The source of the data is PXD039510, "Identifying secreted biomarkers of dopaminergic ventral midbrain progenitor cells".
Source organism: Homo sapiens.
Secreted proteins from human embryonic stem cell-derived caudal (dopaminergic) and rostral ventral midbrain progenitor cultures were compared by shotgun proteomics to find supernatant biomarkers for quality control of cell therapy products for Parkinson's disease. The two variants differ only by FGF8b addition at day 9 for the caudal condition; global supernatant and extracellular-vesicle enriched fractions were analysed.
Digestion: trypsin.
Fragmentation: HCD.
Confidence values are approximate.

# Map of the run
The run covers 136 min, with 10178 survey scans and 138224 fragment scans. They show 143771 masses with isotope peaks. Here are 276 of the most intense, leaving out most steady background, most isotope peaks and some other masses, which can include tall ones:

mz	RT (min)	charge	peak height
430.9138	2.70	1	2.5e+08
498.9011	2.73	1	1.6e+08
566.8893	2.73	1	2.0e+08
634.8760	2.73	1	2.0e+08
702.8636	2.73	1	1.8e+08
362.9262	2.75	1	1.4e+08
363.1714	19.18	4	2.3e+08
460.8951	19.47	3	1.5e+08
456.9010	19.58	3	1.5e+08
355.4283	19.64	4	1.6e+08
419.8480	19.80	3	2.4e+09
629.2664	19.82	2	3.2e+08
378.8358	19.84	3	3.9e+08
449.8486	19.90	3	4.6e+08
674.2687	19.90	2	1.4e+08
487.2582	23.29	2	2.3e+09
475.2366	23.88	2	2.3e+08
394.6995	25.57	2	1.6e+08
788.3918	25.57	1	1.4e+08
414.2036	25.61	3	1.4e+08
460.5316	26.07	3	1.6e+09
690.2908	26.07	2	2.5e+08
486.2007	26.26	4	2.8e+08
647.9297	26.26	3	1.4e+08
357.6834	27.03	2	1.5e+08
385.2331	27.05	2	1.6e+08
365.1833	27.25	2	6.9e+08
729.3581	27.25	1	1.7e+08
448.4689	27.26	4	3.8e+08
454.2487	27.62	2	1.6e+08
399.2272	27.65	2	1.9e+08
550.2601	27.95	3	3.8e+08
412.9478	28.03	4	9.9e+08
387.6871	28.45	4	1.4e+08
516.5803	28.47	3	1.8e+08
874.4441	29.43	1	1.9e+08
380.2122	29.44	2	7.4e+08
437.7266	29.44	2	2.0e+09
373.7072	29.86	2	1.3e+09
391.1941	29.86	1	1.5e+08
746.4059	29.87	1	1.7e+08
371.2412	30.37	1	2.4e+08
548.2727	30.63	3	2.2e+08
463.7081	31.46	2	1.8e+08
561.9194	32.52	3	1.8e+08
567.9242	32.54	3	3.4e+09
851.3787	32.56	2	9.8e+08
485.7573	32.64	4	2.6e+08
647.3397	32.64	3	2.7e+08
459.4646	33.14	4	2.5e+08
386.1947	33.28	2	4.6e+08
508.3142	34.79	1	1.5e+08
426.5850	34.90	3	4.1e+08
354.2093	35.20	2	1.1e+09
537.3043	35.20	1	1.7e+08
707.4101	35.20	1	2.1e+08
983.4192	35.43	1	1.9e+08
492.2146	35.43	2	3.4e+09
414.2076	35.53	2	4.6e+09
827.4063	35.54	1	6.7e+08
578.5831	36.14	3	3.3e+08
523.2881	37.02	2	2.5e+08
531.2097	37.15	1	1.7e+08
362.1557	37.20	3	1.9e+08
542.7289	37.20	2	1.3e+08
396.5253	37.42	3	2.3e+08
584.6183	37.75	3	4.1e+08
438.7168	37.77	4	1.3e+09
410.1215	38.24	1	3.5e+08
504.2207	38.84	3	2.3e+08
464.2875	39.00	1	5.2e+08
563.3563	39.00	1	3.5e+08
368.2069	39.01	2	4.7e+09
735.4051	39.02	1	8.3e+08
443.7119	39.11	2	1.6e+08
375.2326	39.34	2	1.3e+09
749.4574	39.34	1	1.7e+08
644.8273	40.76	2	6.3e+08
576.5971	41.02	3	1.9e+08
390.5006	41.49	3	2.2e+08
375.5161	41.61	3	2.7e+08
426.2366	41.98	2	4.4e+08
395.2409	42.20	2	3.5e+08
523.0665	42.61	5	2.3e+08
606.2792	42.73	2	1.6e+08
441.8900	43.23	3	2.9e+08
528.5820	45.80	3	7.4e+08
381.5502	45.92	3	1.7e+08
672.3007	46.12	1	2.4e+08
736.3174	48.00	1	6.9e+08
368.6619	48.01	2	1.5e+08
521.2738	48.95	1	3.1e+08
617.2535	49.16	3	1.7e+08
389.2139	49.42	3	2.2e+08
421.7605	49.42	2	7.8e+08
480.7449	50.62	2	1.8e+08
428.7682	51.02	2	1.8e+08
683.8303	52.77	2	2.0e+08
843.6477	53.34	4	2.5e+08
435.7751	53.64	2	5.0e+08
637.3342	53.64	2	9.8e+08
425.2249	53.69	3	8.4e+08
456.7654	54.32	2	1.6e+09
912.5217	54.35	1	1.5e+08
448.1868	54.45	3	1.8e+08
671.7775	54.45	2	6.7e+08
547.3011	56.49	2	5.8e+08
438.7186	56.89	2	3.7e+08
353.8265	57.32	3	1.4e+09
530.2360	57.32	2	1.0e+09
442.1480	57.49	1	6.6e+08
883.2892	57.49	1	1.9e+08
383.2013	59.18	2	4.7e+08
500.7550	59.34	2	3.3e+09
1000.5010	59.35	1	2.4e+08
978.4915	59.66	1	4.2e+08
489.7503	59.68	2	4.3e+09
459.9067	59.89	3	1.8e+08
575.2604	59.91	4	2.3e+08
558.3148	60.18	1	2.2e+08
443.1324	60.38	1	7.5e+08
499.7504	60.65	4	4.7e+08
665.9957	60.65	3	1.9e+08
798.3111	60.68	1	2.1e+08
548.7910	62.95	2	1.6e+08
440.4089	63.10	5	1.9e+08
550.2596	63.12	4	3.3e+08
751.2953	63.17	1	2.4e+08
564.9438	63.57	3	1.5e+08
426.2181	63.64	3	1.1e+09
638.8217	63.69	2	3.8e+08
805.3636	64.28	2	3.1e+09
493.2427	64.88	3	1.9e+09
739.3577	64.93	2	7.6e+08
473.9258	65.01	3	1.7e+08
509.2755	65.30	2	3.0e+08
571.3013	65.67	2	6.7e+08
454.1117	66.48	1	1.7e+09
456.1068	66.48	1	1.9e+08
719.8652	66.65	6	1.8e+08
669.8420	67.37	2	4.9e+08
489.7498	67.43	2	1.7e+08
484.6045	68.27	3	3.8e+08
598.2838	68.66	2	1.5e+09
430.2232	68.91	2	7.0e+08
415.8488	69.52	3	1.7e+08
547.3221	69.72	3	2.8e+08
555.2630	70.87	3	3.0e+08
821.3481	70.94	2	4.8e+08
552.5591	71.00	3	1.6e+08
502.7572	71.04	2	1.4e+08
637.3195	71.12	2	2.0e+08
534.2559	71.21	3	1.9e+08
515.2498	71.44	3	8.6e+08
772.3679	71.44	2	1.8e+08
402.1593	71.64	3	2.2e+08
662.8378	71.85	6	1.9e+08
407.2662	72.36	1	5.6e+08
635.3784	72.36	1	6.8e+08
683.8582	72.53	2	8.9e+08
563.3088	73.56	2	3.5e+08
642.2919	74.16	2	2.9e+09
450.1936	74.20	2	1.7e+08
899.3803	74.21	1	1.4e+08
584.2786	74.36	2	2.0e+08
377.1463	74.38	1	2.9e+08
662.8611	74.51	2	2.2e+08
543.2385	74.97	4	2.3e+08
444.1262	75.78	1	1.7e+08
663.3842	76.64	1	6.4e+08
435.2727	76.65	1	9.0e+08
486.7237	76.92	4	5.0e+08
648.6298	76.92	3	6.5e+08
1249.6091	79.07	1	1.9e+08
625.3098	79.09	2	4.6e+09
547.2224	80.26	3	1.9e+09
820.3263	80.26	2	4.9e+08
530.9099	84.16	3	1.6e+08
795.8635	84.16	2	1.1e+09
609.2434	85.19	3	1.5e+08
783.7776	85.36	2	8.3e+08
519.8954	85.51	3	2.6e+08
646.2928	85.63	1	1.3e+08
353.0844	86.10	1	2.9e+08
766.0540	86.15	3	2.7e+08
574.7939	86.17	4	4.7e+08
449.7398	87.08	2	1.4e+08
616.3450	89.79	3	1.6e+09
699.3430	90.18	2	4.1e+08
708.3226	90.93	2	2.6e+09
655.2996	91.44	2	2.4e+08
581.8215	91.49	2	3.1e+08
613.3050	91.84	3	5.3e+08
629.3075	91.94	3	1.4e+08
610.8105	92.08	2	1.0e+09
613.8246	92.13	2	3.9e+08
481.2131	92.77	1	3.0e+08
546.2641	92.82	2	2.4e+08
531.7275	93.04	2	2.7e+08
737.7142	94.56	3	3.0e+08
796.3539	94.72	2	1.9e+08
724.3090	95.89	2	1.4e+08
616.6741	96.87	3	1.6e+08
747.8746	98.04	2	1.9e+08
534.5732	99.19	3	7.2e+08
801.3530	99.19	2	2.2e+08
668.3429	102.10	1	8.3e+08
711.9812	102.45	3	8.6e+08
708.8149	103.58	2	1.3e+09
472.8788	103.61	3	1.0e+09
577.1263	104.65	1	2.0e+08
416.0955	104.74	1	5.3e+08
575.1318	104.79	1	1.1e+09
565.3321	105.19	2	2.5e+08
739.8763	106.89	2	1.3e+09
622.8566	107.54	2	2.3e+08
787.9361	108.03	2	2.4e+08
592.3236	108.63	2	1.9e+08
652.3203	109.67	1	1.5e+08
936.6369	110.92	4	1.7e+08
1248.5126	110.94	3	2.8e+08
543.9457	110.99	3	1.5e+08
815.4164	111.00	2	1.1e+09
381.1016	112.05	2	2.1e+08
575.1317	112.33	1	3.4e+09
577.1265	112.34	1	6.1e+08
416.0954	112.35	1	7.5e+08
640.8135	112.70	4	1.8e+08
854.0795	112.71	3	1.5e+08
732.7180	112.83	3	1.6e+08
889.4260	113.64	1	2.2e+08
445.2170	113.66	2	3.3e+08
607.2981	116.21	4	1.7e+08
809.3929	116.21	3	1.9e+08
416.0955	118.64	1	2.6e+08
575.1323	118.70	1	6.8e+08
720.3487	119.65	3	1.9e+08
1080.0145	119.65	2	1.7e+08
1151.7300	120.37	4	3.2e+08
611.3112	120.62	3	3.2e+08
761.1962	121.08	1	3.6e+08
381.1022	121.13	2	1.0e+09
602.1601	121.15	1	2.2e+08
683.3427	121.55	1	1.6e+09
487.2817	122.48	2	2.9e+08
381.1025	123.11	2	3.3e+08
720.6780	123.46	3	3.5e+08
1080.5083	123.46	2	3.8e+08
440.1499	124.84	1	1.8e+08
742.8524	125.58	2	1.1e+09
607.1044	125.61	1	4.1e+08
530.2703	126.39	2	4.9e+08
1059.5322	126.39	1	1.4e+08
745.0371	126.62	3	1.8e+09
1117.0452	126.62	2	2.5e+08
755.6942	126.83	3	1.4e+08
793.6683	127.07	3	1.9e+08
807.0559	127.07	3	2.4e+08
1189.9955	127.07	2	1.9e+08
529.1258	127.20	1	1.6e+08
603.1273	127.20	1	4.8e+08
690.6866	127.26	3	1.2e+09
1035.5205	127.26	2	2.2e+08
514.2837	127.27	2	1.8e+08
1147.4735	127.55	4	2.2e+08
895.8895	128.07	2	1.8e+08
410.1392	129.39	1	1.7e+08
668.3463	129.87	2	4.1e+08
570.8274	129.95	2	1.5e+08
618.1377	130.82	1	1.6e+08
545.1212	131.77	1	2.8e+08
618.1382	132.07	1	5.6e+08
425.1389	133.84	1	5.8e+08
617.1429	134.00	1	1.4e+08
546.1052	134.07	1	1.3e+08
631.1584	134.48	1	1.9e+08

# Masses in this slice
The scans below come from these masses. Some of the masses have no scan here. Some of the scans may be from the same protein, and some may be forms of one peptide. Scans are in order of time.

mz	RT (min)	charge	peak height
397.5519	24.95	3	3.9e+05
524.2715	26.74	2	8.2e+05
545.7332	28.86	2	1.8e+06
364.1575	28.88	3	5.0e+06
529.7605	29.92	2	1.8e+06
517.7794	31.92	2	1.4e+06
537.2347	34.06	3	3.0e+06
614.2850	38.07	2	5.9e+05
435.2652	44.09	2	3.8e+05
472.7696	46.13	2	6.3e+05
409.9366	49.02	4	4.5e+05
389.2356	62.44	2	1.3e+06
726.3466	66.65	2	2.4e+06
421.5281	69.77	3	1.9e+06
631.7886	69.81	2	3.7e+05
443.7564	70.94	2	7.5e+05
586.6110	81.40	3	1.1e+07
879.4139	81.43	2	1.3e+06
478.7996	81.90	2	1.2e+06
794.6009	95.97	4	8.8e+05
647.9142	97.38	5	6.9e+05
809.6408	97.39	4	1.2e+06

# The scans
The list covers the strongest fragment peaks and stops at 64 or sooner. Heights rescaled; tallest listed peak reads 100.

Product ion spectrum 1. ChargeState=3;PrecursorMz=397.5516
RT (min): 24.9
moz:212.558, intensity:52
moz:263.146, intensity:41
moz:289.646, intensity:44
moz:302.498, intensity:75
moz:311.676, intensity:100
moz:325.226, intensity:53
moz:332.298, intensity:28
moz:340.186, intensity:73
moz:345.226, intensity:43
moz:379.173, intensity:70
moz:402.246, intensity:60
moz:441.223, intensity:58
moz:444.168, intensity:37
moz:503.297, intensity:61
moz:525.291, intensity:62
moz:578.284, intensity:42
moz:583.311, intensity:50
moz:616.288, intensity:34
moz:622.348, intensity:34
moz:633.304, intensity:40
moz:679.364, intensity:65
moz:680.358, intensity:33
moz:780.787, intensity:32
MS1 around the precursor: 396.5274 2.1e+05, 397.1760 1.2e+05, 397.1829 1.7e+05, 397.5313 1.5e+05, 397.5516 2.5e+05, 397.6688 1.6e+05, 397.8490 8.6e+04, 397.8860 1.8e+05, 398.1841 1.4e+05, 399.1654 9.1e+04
Leading candidate: NGQVLGPGGHVR [good, 90%]
From: Immunoglobulin superfamily DCC subclass member 3 (IGDCC3, Q8IVU1)
Assignments:
y5++: 263.146
y6++: 311.676
y7++: 340.186
y5: 525.291
y6: 622.348
y7: 679.364

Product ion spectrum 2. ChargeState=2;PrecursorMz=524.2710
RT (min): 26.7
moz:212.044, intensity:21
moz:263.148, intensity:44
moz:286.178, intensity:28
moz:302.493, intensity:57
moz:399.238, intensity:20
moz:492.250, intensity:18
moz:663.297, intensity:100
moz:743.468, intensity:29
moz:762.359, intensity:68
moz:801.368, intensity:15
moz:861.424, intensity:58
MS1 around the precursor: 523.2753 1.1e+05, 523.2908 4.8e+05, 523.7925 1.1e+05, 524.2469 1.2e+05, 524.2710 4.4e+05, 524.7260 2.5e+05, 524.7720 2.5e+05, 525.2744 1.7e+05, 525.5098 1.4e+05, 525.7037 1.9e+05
Leading candidate: SVVVGGASEDK [good, 90%]
From: Cadherin EGF LAG seven-pass G-type receptor 1 (CELSR1, Q9NYQ6)
Assignments:
b3: 286.178
y7: 663.297
y8: 762.359
y9: 861.424

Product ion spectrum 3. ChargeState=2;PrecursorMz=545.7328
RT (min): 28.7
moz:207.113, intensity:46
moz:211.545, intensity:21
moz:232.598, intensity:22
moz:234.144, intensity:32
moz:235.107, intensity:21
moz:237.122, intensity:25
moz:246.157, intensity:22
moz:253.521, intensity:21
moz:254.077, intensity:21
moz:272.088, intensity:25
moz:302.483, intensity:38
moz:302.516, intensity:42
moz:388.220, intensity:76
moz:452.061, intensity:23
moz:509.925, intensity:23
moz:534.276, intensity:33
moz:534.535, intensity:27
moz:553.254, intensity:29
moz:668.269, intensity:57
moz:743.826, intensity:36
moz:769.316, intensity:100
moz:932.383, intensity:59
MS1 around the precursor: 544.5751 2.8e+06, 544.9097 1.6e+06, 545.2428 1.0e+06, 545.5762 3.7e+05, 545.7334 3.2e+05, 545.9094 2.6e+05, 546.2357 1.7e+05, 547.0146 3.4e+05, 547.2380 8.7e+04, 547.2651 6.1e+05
Leading candidate: GTYTDC[+119.0041]AIK [good, 85%]; or something unlisted [speculative, 15%]
From: Collagen alpha-1(VI) chain (COL6A1, P12109)
Assignments:
y4: 553.254
y5: 668.269
y6: 769.316
y7: 932.383

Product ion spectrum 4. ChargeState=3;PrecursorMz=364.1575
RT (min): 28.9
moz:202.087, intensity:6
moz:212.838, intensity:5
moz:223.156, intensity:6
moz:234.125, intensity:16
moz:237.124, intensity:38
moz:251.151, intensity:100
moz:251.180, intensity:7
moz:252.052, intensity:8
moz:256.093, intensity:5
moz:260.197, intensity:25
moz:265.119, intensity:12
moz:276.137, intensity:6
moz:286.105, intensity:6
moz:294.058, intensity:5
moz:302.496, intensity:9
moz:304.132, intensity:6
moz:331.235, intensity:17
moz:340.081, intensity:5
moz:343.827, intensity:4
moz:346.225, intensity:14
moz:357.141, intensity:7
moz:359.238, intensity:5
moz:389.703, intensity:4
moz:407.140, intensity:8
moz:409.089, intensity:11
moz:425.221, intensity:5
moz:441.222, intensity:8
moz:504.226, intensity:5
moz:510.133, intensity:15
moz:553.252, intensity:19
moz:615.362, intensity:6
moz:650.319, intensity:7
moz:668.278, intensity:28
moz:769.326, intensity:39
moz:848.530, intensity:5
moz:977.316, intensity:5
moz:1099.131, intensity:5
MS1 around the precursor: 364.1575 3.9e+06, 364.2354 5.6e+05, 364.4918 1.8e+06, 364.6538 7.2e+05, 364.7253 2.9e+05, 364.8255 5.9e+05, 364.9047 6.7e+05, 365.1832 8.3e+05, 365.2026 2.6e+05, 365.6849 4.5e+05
The same neutral mass as scan 3, in a different charge state and at about the same time. Recurring here: scan 3's y4, y5 and y6.
Leading candidate: GTYTDC[+119.0041]AIK [good, 90%]
From: Collagen alpha-1(VI) chain (COL6A1, P12109)
Assignments:
y2: 260.197
b3-H2O: 304.132
y3: 331.235
int(DC[+119.0041]A): 409.089
int(TDC[+119.0041]A): 510.133
y4: 553.252
y5: 668.278
y6: 769.326

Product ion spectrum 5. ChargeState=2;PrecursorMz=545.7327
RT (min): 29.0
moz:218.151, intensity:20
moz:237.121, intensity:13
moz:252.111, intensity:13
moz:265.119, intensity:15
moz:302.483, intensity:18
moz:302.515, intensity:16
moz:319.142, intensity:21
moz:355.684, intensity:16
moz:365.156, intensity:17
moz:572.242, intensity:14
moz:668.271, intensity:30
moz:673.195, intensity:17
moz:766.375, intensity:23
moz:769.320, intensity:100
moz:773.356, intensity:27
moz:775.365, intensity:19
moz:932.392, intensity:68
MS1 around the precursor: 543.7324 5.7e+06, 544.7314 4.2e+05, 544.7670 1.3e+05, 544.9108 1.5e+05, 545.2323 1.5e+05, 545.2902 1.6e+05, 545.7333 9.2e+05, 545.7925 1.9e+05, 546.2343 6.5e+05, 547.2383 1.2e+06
Leading candidate: GTYTDC[+119.0041]AIK [speculative, 35%]; or something unlisted [fair, 65%]
From: Collagen alpha-1(VI) chain (COL6A1, P12109), if the peptide is right
Assignments:
int(TY-CO): 237.121
int(TY): 265.119
y5: 668.271
y6: 769.320
y7: 932.392

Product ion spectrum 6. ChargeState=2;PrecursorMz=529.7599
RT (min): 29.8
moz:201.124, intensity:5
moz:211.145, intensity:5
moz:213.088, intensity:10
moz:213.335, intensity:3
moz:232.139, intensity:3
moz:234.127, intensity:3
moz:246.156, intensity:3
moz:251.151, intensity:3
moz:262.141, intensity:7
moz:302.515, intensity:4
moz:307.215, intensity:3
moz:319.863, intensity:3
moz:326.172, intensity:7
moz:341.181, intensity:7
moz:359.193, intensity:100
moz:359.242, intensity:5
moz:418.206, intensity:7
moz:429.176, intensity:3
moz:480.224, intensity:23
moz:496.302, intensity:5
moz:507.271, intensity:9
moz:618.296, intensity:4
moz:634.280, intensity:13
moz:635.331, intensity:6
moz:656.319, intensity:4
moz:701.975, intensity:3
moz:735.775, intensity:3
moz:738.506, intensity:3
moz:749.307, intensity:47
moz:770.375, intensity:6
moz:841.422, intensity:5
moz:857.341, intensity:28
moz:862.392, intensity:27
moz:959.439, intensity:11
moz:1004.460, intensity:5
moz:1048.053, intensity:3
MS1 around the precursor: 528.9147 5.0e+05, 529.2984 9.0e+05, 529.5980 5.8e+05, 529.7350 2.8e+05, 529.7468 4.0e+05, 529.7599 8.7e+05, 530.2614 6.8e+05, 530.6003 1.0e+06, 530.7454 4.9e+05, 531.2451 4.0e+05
Leading candidate: VPIDTDNER [firm, 99%]
From: Immunoglobulin superfamily DCC subclass member 3 (IGDCC3, Q8IVU1)
Assignments:
int(PID): 326.172
y3: 418.206
y8++: 480.224
y5: 634.280
y6: 749.307
y7: 862.392
y8: 959.439

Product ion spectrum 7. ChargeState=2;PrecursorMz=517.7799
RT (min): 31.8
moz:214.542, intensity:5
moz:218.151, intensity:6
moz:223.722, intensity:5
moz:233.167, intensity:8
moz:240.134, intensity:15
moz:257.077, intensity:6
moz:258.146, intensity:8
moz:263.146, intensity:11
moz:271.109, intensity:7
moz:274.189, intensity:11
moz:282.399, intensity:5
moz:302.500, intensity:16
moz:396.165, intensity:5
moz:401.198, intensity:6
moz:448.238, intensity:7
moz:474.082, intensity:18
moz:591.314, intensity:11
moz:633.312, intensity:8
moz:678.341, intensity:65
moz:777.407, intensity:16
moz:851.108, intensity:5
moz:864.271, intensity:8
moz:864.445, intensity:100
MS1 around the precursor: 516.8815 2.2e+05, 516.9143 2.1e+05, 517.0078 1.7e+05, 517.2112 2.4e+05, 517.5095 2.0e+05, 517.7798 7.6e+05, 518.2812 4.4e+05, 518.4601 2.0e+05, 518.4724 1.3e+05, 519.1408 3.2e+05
Leading candidate: AVSVSSTEVR [firm, 99%]
From: Immunoglobulin superfamily DCC subclass member 3 (IGDCC3, Q8IVU1)
Assignments:
b3-H2O: 240.134
b3: 258.146
y2: 274.189
y5: 591.314
y6: 678.341
y7: 777.407
y8: 864.445

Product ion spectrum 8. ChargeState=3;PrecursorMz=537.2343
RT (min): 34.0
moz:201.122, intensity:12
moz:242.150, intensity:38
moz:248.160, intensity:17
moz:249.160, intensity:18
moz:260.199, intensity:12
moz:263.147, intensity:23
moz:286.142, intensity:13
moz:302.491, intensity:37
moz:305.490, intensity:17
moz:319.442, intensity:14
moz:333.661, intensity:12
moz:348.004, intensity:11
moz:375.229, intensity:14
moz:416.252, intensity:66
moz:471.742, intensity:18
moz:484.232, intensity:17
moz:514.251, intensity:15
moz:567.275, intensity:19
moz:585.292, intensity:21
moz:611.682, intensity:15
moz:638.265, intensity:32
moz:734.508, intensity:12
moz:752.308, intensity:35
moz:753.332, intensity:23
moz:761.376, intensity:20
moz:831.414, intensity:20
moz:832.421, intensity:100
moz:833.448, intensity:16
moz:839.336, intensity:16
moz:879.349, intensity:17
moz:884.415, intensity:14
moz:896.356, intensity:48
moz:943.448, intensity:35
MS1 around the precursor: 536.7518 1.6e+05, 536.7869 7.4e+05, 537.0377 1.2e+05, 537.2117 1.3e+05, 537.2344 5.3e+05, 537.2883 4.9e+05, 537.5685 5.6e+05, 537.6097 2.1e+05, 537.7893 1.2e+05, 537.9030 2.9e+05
Leading candidate: TPSLDAEGSNC[+119.0041]PATK [good, 90%]
From: Agrin (AGRN, O00468)
Assignments:
int(SL): 201.122
y2: 248.160
b3: 286.142
y4: 416.252
b5: 514.251
b6-H2O: 567.275
b6: 585.292
y5: 638.265
y6: 752.308
b8-H2O: 753.332
y7: 839.336
y8-NH3: 879.349
y8: 896.356

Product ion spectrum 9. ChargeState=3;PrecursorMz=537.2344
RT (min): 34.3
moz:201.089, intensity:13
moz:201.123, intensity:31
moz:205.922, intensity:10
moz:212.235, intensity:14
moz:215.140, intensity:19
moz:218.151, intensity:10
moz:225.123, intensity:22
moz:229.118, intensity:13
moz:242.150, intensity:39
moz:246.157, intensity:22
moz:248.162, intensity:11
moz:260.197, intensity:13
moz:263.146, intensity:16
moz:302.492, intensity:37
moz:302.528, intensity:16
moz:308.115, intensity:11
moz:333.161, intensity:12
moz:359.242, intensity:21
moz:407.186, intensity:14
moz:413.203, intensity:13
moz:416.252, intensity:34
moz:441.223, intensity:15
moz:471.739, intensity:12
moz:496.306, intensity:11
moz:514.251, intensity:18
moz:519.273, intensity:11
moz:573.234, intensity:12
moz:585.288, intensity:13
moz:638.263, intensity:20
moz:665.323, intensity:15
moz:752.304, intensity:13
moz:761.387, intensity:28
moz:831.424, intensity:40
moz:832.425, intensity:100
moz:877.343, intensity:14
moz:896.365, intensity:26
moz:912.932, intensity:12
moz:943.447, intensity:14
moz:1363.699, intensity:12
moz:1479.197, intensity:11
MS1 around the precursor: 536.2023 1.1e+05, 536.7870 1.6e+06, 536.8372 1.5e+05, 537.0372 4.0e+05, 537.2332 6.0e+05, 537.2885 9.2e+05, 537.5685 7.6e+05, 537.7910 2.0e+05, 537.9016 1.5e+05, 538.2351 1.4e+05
The same precursor as scan 8 and at about the same time. Recurring here: scan 8's b5, b6, y2, y4, y5, y6 and y8.
Leading candidate: TPSLDAEGSNC[+119.0041]PATK [good, 90%]
From: Agrin (AGRN, O00468)
Assignments:
y2: 248.162
y4: 416.252
b5: 514.251
b6: 585.288
y5: 638.263
y6: 752.304
y8: 896.365

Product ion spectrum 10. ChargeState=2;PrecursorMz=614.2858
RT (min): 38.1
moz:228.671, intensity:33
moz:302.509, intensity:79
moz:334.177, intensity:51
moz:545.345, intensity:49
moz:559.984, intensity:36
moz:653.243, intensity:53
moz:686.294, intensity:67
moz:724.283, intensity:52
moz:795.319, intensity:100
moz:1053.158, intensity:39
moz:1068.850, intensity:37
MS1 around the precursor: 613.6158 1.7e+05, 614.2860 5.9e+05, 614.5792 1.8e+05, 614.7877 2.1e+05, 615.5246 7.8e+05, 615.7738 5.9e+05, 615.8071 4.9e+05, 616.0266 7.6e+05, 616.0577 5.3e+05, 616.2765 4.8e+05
Leading candidate: GLYVAAQGAC[+119.0041]R [speculative, 35%]; or something unlisted [fair, 65%]
From: Agrin (AGRN, O00468), if the peptide is right
Assignments:
b3: 334.177
y5: 653.243
y6: 724.283
y7: 795.319

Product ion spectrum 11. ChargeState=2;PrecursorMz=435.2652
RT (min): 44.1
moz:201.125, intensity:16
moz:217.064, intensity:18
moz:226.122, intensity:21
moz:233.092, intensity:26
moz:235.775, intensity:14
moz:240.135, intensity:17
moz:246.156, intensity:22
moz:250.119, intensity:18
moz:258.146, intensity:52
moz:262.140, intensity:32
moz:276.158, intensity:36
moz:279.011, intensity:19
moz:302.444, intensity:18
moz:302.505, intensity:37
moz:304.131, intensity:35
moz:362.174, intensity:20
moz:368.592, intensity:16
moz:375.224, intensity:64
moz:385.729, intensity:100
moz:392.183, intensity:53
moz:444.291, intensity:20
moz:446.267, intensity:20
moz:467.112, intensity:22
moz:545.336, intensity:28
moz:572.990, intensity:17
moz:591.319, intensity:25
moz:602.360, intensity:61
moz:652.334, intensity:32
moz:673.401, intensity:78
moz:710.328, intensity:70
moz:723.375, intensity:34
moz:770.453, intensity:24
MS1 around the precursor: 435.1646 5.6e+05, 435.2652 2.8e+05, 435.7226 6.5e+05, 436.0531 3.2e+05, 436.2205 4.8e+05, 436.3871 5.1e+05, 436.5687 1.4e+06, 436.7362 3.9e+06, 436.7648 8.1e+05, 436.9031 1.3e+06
Leading candidate: VPAGVSLAR [fair, 80%]; or VPAGLEKR [speculative, 15%]
More than one peptide fits the precursor and some of the fragments.
From: Polypeptide N-acetylgalactosaminyltransferase 10 (GALNT10, Q86SR1), if the peptide is right
Assignments under the best match:
y2: 246.156
y8++: 385.729
y4: 446.267
y5: 545.336
y6: 602.360
y7: 673.401
y8: 770.453

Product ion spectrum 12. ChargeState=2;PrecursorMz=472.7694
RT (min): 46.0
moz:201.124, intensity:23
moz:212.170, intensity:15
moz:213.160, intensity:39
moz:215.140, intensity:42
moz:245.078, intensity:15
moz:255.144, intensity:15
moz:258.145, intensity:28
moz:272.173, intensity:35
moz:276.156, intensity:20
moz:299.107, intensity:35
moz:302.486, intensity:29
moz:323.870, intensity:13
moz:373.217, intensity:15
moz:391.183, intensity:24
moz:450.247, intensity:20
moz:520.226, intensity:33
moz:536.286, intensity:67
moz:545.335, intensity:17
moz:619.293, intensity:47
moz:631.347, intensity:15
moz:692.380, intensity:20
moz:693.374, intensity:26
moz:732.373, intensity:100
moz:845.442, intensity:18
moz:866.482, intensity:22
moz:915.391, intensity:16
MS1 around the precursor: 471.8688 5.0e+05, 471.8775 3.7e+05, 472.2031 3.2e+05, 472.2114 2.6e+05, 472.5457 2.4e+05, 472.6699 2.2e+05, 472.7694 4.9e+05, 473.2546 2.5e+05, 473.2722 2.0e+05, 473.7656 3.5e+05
Leading candidate: VLIVEDEK [firm, 99%]
From: A disintegrin and metalloproteinase with thrombospondin motifs 8 (ADAMTS8, Q9UP79)
Assignments:
b2: 213.160
y2-H2O: 258.145
y2: 276.156
y3: 391.183
y4: 520.226
y5: 619.293
y6: 732.373

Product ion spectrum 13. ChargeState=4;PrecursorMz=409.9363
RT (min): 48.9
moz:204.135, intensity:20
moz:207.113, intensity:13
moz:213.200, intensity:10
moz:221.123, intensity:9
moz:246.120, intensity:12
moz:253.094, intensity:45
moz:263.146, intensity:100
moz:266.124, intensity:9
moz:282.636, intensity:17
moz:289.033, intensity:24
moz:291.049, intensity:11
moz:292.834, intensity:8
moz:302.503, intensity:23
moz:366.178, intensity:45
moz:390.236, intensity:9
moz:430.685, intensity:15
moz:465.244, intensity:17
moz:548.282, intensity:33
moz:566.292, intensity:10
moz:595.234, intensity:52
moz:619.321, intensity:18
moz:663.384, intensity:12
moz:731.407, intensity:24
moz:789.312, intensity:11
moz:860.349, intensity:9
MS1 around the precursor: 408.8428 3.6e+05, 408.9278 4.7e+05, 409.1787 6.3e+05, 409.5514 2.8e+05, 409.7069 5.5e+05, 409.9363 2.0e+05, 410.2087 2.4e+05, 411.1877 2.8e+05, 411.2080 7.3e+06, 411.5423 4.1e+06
Leading candidate: QVDVTSFAGHPC[+119.0041]TR [speculative, 35%]; or something unlisted [fair, 65%]
From: Agrin (AGRN, O00468), if the peptide is right
Assignments:
y7++: 430.685
y4: 595.234
y6: 789.312
y7: 860.349

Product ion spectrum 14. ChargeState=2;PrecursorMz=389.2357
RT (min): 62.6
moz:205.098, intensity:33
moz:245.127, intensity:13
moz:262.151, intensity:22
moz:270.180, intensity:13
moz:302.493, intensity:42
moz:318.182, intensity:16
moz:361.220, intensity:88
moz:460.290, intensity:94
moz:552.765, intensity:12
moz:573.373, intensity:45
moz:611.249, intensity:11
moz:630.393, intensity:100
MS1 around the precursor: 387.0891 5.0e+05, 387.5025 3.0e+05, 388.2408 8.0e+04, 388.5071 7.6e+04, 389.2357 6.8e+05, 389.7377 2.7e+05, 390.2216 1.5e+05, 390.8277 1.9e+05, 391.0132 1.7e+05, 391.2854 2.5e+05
Leading candidate: FGLVVSR [firm, 99%]
From: Immunoglobulin superfamily DCC subclass member 3 (IGDCC3, Q8IVU1)
Assignments:
b2: 205.098
y2-NH3: 245.127
y2: 262.151
int(GLV): 270.180
b3: 318.182
y3: 361.220
y4: 460.290
y5: 573.373
y6: 630.393

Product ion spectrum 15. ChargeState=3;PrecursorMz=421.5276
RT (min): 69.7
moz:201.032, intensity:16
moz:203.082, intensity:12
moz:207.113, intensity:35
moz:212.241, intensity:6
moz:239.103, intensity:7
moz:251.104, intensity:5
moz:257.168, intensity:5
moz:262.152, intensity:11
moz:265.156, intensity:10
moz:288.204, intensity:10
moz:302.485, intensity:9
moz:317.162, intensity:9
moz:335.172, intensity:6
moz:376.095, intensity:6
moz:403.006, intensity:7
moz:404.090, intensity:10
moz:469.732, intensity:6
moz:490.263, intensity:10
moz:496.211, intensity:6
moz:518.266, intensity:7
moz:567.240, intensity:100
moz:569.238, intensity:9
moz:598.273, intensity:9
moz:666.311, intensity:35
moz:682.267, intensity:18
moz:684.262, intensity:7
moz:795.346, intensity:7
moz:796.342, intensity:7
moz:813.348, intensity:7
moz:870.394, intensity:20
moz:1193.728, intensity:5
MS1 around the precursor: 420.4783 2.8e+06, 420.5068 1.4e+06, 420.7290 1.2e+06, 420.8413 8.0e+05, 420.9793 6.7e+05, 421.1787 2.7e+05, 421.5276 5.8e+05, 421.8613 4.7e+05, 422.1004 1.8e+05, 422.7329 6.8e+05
Leading candidate: AYGTGFVGC[+119.0041]LR [tentative, 40%]; or something unlisted [tentative, 60%]
From: Agrin (AGRN, O00468), if the peptide is right
Assignments:
a2: 207.113
y2: 288.204
y4: 567.240
y5: 666.311
y6-NH3: 796.342
y7: 870.394

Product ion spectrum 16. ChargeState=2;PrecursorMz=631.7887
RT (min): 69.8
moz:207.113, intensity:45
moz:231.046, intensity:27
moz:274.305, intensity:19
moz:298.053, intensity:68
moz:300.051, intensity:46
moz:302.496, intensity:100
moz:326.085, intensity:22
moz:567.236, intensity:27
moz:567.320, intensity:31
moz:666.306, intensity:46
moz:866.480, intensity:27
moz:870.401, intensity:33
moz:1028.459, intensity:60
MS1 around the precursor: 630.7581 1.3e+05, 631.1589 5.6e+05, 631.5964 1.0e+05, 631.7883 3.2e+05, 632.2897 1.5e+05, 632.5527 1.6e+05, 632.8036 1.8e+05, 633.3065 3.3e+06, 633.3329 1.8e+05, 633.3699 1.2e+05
Leading candidate: AYGTGFVGC[+119.0041]LR [speculative, 35%]; or something unlisted [fair, 65%]
From: Agrin (AGRN, O00468), if the peptide is right
Assignments:
a2: 207.113
y4: 567.236
y5: 666.306
y7: 870.401
y9: 1028.459

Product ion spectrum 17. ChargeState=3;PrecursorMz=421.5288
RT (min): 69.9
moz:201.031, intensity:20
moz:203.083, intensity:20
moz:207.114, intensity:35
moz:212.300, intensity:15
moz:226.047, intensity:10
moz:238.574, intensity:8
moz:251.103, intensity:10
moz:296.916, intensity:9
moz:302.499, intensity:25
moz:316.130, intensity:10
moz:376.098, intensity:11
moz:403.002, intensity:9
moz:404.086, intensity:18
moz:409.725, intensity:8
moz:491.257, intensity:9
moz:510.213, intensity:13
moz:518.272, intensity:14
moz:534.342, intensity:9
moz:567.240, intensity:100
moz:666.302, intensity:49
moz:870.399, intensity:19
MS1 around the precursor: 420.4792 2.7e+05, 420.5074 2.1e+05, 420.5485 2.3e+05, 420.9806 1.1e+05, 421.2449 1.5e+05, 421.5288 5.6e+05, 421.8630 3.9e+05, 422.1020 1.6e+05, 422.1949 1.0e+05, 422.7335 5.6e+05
Leading candidate: AYGTGFVGC[+119.0041]LR [tentative, 40%]; or something unlisted [tentative, 60%]
From: Agrin (AGRN, O00468), if the peptide is right
Assignments:
a2: 207.114
y3: 510.213
y4: 567.240
y5: 666.302
y7: 870.399

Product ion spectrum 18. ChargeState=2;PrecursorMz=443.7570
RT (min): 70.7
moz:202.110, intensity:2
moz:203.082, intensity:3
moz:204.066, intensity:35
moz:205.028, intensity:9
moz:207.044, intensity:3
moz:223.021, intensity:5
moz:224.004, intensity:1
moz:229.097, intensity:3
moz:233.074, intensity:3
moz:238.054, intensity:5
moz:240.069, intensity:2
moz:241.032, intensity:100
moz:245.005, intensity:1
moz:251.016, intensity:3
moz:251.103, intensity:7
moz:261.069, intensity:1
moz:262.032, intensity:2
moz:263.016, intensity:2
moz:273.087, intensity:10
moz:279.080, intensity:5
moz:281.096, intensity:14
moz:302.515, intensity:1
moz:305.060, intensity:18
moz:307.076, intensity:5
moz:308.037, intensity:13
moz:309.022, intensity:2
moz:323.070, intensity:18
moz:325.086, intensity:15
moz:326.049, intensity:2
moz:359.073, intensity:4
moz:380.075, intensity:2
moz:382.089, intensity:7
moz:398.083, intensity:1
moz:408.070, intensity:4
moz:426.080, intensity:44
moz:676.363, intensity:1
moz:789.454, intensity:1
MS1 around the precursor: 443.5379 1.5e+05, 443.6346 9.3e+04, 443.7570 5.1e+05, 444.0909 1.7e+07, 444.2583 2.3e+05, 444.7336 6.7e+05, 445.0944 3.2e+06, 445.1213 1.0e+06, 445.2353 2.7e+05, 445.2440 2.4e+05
Leading candidate: PLITWEK [tentative, 50%]; or something unlisted [tentative, 50%]
From: Immunoglobulin superfamily DCC subclass member 3 (IGDCC3, Q8IVU1) (or a close relative), if the peptide is right
Assignments:
y5: 676.363
y6: 789.454

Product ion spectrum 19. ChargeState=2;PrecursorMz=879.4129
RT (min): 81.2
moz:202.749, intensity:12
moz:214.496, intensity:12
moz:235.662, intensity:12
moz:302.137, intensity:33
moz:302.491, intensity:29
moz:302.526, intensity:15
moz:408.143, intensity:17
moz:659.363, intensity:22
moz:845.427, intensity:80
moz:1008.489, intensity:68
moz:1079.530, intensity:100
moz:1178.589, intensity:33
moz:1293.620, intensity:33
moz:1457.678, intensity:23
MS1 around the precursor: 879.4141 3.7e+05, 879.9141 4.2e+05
Leading candidate: TAEYDVAYGESHLFR [firm, 99%]
From: Collagen alpha-1(VI) chain (COL6A1, P12109)
Assignments:
b3: 302.137
int(EYD): 408.143
y5: 659.363
y7: 845.427
y8: 1008.489
y9: 1079.530
y10: 1178.589
y11: 1293.620

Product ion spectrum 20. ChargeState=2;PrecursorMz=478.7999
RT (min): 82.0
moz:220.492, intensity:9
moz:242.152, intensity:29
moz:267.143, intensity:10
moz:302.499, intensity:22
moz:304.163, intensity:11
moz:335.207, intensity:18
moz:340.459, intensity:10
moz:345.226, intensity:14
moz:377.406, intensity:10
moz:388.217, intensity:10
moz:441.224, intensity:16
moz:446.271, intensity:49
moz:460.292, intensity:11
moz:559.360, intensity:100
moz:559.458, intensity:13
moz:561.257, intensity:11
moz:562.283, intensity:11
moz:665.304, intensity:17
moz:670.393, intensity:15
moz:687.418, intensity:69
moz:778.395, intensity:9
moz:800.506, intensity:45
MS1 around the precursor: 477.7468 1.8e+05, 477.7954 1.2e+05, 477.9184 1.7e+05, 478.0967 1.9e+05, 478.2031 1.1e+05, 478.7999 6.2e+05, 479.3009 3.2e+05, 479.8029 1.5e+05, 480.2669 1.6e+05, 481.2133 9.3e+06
Leading candidate: GVLQITGLR [firm, 99%]
From: Immunoglobulin superfamily DCC subclass member 3 (IGDCC3, Q8IVU1)
Assignments:
int(LQ): 242.152
y6-H2O++: 335.207
y3: 345.226
y4: 446.271
y5: 559.360
y6-NH3: 670.393
y6: 687.418
y7: 800.506

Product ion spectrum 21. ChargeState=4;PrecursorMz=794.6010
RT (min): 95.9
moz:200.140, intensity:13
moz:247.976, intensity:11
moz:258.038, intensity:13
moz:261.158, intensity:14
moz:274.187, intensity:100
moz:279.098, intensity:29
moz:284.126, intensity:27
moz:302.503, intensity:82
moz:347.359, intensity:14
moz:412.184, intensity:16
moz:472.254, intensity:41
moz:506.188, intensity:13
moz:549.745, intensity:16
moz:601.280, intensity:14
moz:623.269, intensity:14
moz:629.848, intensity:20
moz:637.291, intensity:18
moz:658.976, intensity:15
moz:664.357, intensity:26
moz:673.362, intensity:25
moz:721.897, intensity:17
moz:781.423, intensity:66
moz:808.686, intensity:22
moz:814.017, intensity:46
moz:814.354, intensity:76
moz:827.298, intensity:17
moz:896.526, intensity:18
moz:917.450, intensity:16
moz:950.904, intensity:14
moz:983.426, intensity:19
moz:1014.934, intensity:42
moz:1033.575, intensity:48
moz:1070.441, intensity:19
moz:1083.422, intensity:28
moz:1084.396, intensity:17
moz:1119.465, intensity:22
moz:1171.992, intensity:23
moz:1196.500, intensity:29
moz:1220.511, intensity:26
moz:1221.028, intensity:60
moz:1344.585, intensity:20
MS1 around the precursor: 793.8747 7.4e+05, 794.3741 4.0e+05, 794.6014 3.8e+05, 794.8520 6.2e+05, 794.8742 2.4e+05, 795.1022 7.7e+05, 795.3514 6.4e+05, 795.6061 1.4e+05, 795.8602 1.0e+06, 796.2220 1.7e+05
Leading candidate: YDGSTIVPGEQGAEYQHFIQQC[+119.0041]TDDVR [speculative, 35%]; or something unlisted [fair, 65%]
From: Coactosin-like protein (COTL1, Q14019), if the peptide is right
Assignments:
y2: 274.187
b2: 279.098
int(PGE): 284.126
int(PGEQ): 412.184
b5-H2O: 506.188
b6: 637.291
y20+++: 814.017
y20+++ isotope: 814.354
y6: 827.298
y14++: 950.904
y16++: 1014.934
y17-NH3++: 1070.441
y8: 1083.422
y19++: 1171.992
y9: 1196.500
y20++: 1220.511

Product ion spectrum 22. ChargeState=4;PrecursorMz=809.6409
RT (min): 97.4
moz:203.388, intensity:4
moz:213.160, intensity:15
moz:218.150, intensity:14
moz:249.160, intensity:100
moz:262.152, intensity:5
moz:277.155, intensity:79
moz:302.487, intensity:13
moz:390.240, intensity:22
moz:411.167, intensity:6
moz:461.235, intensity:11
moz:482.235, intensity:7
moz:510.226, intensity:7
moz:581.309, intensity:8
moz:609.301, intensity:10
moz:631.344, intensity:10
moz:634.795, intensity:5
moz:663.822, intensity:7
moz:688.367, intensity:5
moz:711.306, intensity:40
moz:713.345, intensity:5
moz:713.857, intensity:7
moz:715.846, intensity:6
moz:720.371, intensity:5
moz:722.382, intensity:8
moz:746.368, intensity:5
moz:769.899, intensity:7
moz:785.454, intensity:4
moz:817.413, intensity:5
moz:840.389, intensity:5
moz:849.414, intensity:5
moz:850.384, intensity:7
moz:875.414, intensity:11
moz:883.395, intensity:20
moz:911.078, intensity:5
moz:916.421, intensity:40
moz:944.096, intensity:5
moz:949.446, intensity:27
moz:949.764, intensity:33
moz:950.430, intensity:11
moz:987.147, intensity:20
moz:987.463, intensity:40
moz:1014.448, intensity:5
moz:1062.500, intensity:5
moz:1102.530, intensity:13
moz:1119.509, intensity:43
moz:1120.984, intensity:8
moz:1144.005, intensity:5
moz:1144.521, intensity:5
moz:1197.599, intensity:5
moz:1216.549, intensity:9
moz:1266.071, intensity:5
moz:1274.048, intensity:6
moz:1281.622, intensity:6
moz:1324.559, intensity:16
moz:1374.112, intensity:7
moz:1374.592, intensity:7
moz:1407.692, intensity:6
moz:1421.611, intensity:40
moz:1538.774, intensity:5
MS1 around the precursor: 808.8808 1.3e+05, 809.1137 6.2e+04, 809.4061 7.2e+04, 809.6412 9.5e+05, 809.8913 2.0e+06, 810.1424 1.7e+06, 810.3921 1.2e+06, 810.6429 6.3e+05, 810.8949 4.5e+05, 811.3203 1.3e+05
Leading candidate: YLIVVTDGHPLEGYKEPC[+119.0041]GGLEDAVNEAK [good, 90%]
From: Collagen alpha-1(VI) chain (COL6A1, P12109)
Assignments:
int(IV): 213.160
y2: 218.150
a2: 249.160
b2: 277.155
b3: 390.240
y4: 461.235
y6: 631.344
int(PLEGYK): 688.367
y13++: 711.306
y7: 746.368
y8: 875.414
y24+++: 883.395
y25+++: 916.421
y26+++: 949.446
y27+++: 987.147
y18++: 1014.448
y11: 1102.530
y20++: 1119.509
y22++: 1216.549
y23++: 1274.048
y12: 1324.559
y25++: 1374.112
y13: 1421.611

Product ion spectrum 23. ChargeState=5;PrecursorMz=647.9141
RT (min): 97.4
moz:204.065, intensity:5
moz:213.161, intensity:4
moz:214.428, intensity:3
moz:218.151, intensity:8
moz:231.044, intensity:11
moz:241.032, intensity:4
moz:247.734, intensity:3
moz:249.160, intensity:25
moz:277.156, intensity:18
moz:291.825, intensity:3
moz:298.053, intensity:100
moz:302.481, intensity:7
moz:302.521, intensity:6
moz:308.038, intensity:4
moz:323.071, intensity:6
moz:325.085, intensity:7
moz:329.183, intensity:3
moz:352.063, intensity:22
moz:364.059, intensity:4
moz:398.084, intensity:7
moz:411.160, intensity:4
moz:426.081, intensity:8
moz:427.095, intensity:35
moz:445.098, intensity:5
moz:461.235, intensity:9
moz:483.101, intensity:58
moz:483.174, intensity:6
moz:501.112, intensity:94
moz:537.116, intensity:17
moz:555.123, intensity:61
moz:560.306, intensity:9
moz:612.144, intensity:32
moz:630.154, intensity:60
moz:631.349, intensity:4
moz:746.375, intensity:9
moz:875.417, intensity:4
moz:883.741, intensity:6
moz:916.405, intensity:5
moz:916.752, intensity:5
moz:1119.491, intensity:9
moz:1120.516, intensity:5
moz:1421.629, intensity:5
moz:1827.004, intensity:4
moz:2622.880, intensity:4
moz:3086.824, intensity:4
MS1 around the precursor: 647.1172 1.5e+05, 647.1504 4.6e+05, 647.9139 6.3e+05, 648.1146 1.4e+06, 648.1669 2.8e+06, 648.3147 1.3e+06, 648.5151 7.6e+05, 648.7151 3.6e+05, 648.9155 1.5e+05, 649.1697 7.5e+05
Leading candidate: YLIVVTDGHPLEGYKEPC[+119.0041]GGLEDAVNEAK [speculative, 35%]; or something unlisted [fair, 65%]
From: Collagen alpha-1(VI) chain (COL6A1, P12109), if the peptide is right
Assignments:
y2: 218.151
a2: 249.160
b2: 277.156
y3-H2O: 329.183
y4: 461.235
y5: 560.306
y6: 631.349
y7: 746.375
y8: 875.417
y25+++: 916.405
y20++: 1119.491
y13: 1421.629

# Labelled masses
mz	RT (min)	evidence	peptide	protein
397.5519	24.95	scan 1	NGQVLGPGGHVR	IGDCC3
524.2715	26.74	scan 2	SVVVGGASEDK	CELSR1
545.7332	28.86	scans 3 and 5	GTYTDC[+119.0041]AIK	COL6A1
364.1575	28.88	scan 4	GTYTDC[+119.0041]AIK	COL6A1
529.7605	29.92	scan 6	VPIDTDNER	IGDCC3
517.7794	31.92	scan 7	AVSVSSTEVR	IGDCC3
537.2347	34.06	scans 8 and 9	TPSLDAEGSNC[+119.0041]PATK	AGRN
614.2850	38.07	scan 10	GLYVAAQGAC[+119.0041]R (only a guess)	AGRN, if the peptide is right
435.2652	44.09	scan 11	VPAGVSLAR (uncertain)	GALNT10, if the peptide is right
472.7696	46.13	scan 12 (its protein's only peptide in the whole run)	VLIVEDEK	ADAMTS8 (rests on one peptide)
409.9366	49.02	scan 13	QVDVTSFAGHPC[+119.0041]TR (only a guess)	AGRN, if the peptide is right
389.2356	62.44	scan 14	FGLVVSR	IGDCC3
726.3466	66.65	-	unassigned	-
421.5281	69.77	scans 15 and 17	AYGTGFVGC[+119.0041]LR (only a guess)	AGRN, if the peptide is right
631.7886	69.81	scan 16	AYGTGFVGC[+119.0041]LR (only a guess)	AGRN, if the peptide is right
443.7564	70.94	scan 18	PLITWEK (only a guess)	IGDCC3 (or a close relative), if the peptide is right
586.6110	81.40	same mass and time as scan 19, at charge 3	TAEYDVAYGESHLFR	COL6A1
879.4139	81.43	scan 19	TAEYDVAYGESHLFR	COL6A1
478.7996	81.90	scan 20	GVLQITGLR	IGDCC3
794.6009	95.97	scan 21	YDGSTIVPGEQGAEYQHFIQQC[+119.0041]TDDVR (only a guess)	COTL1, if the peptide is right
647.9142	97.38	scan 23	YLIVVTDGHPLEGYKEPC[+119.0041]GGLEDAVNEAK (only a guess)	COL6A1, if the peptide is right
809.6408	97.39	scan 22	YLIVVTDGHPLEGYKEPC[+119.0041]GGLEDAVNEAK	COL6A1

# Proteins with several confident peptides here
- Scans 1, 6, 7, 14 and 20: 5 peptides of Immunoglobulin superfamily DCC subclass member 3 (IGDCC3, Q8IVU1). These scans cover residues 123-129, 177-185, 192-200, 366-377 and 432-441 of its 814 residues. Scan 18 may belong here too.
- Scans 3, 4, 19 and 22: 3 peptides of Collagen alpha-1(VI) chain (COL6A1, P12109). These scans cover residues 126-134, 152-180 and 991-1005 of its 1028 residues. Scans 5 and 23 may belong here too.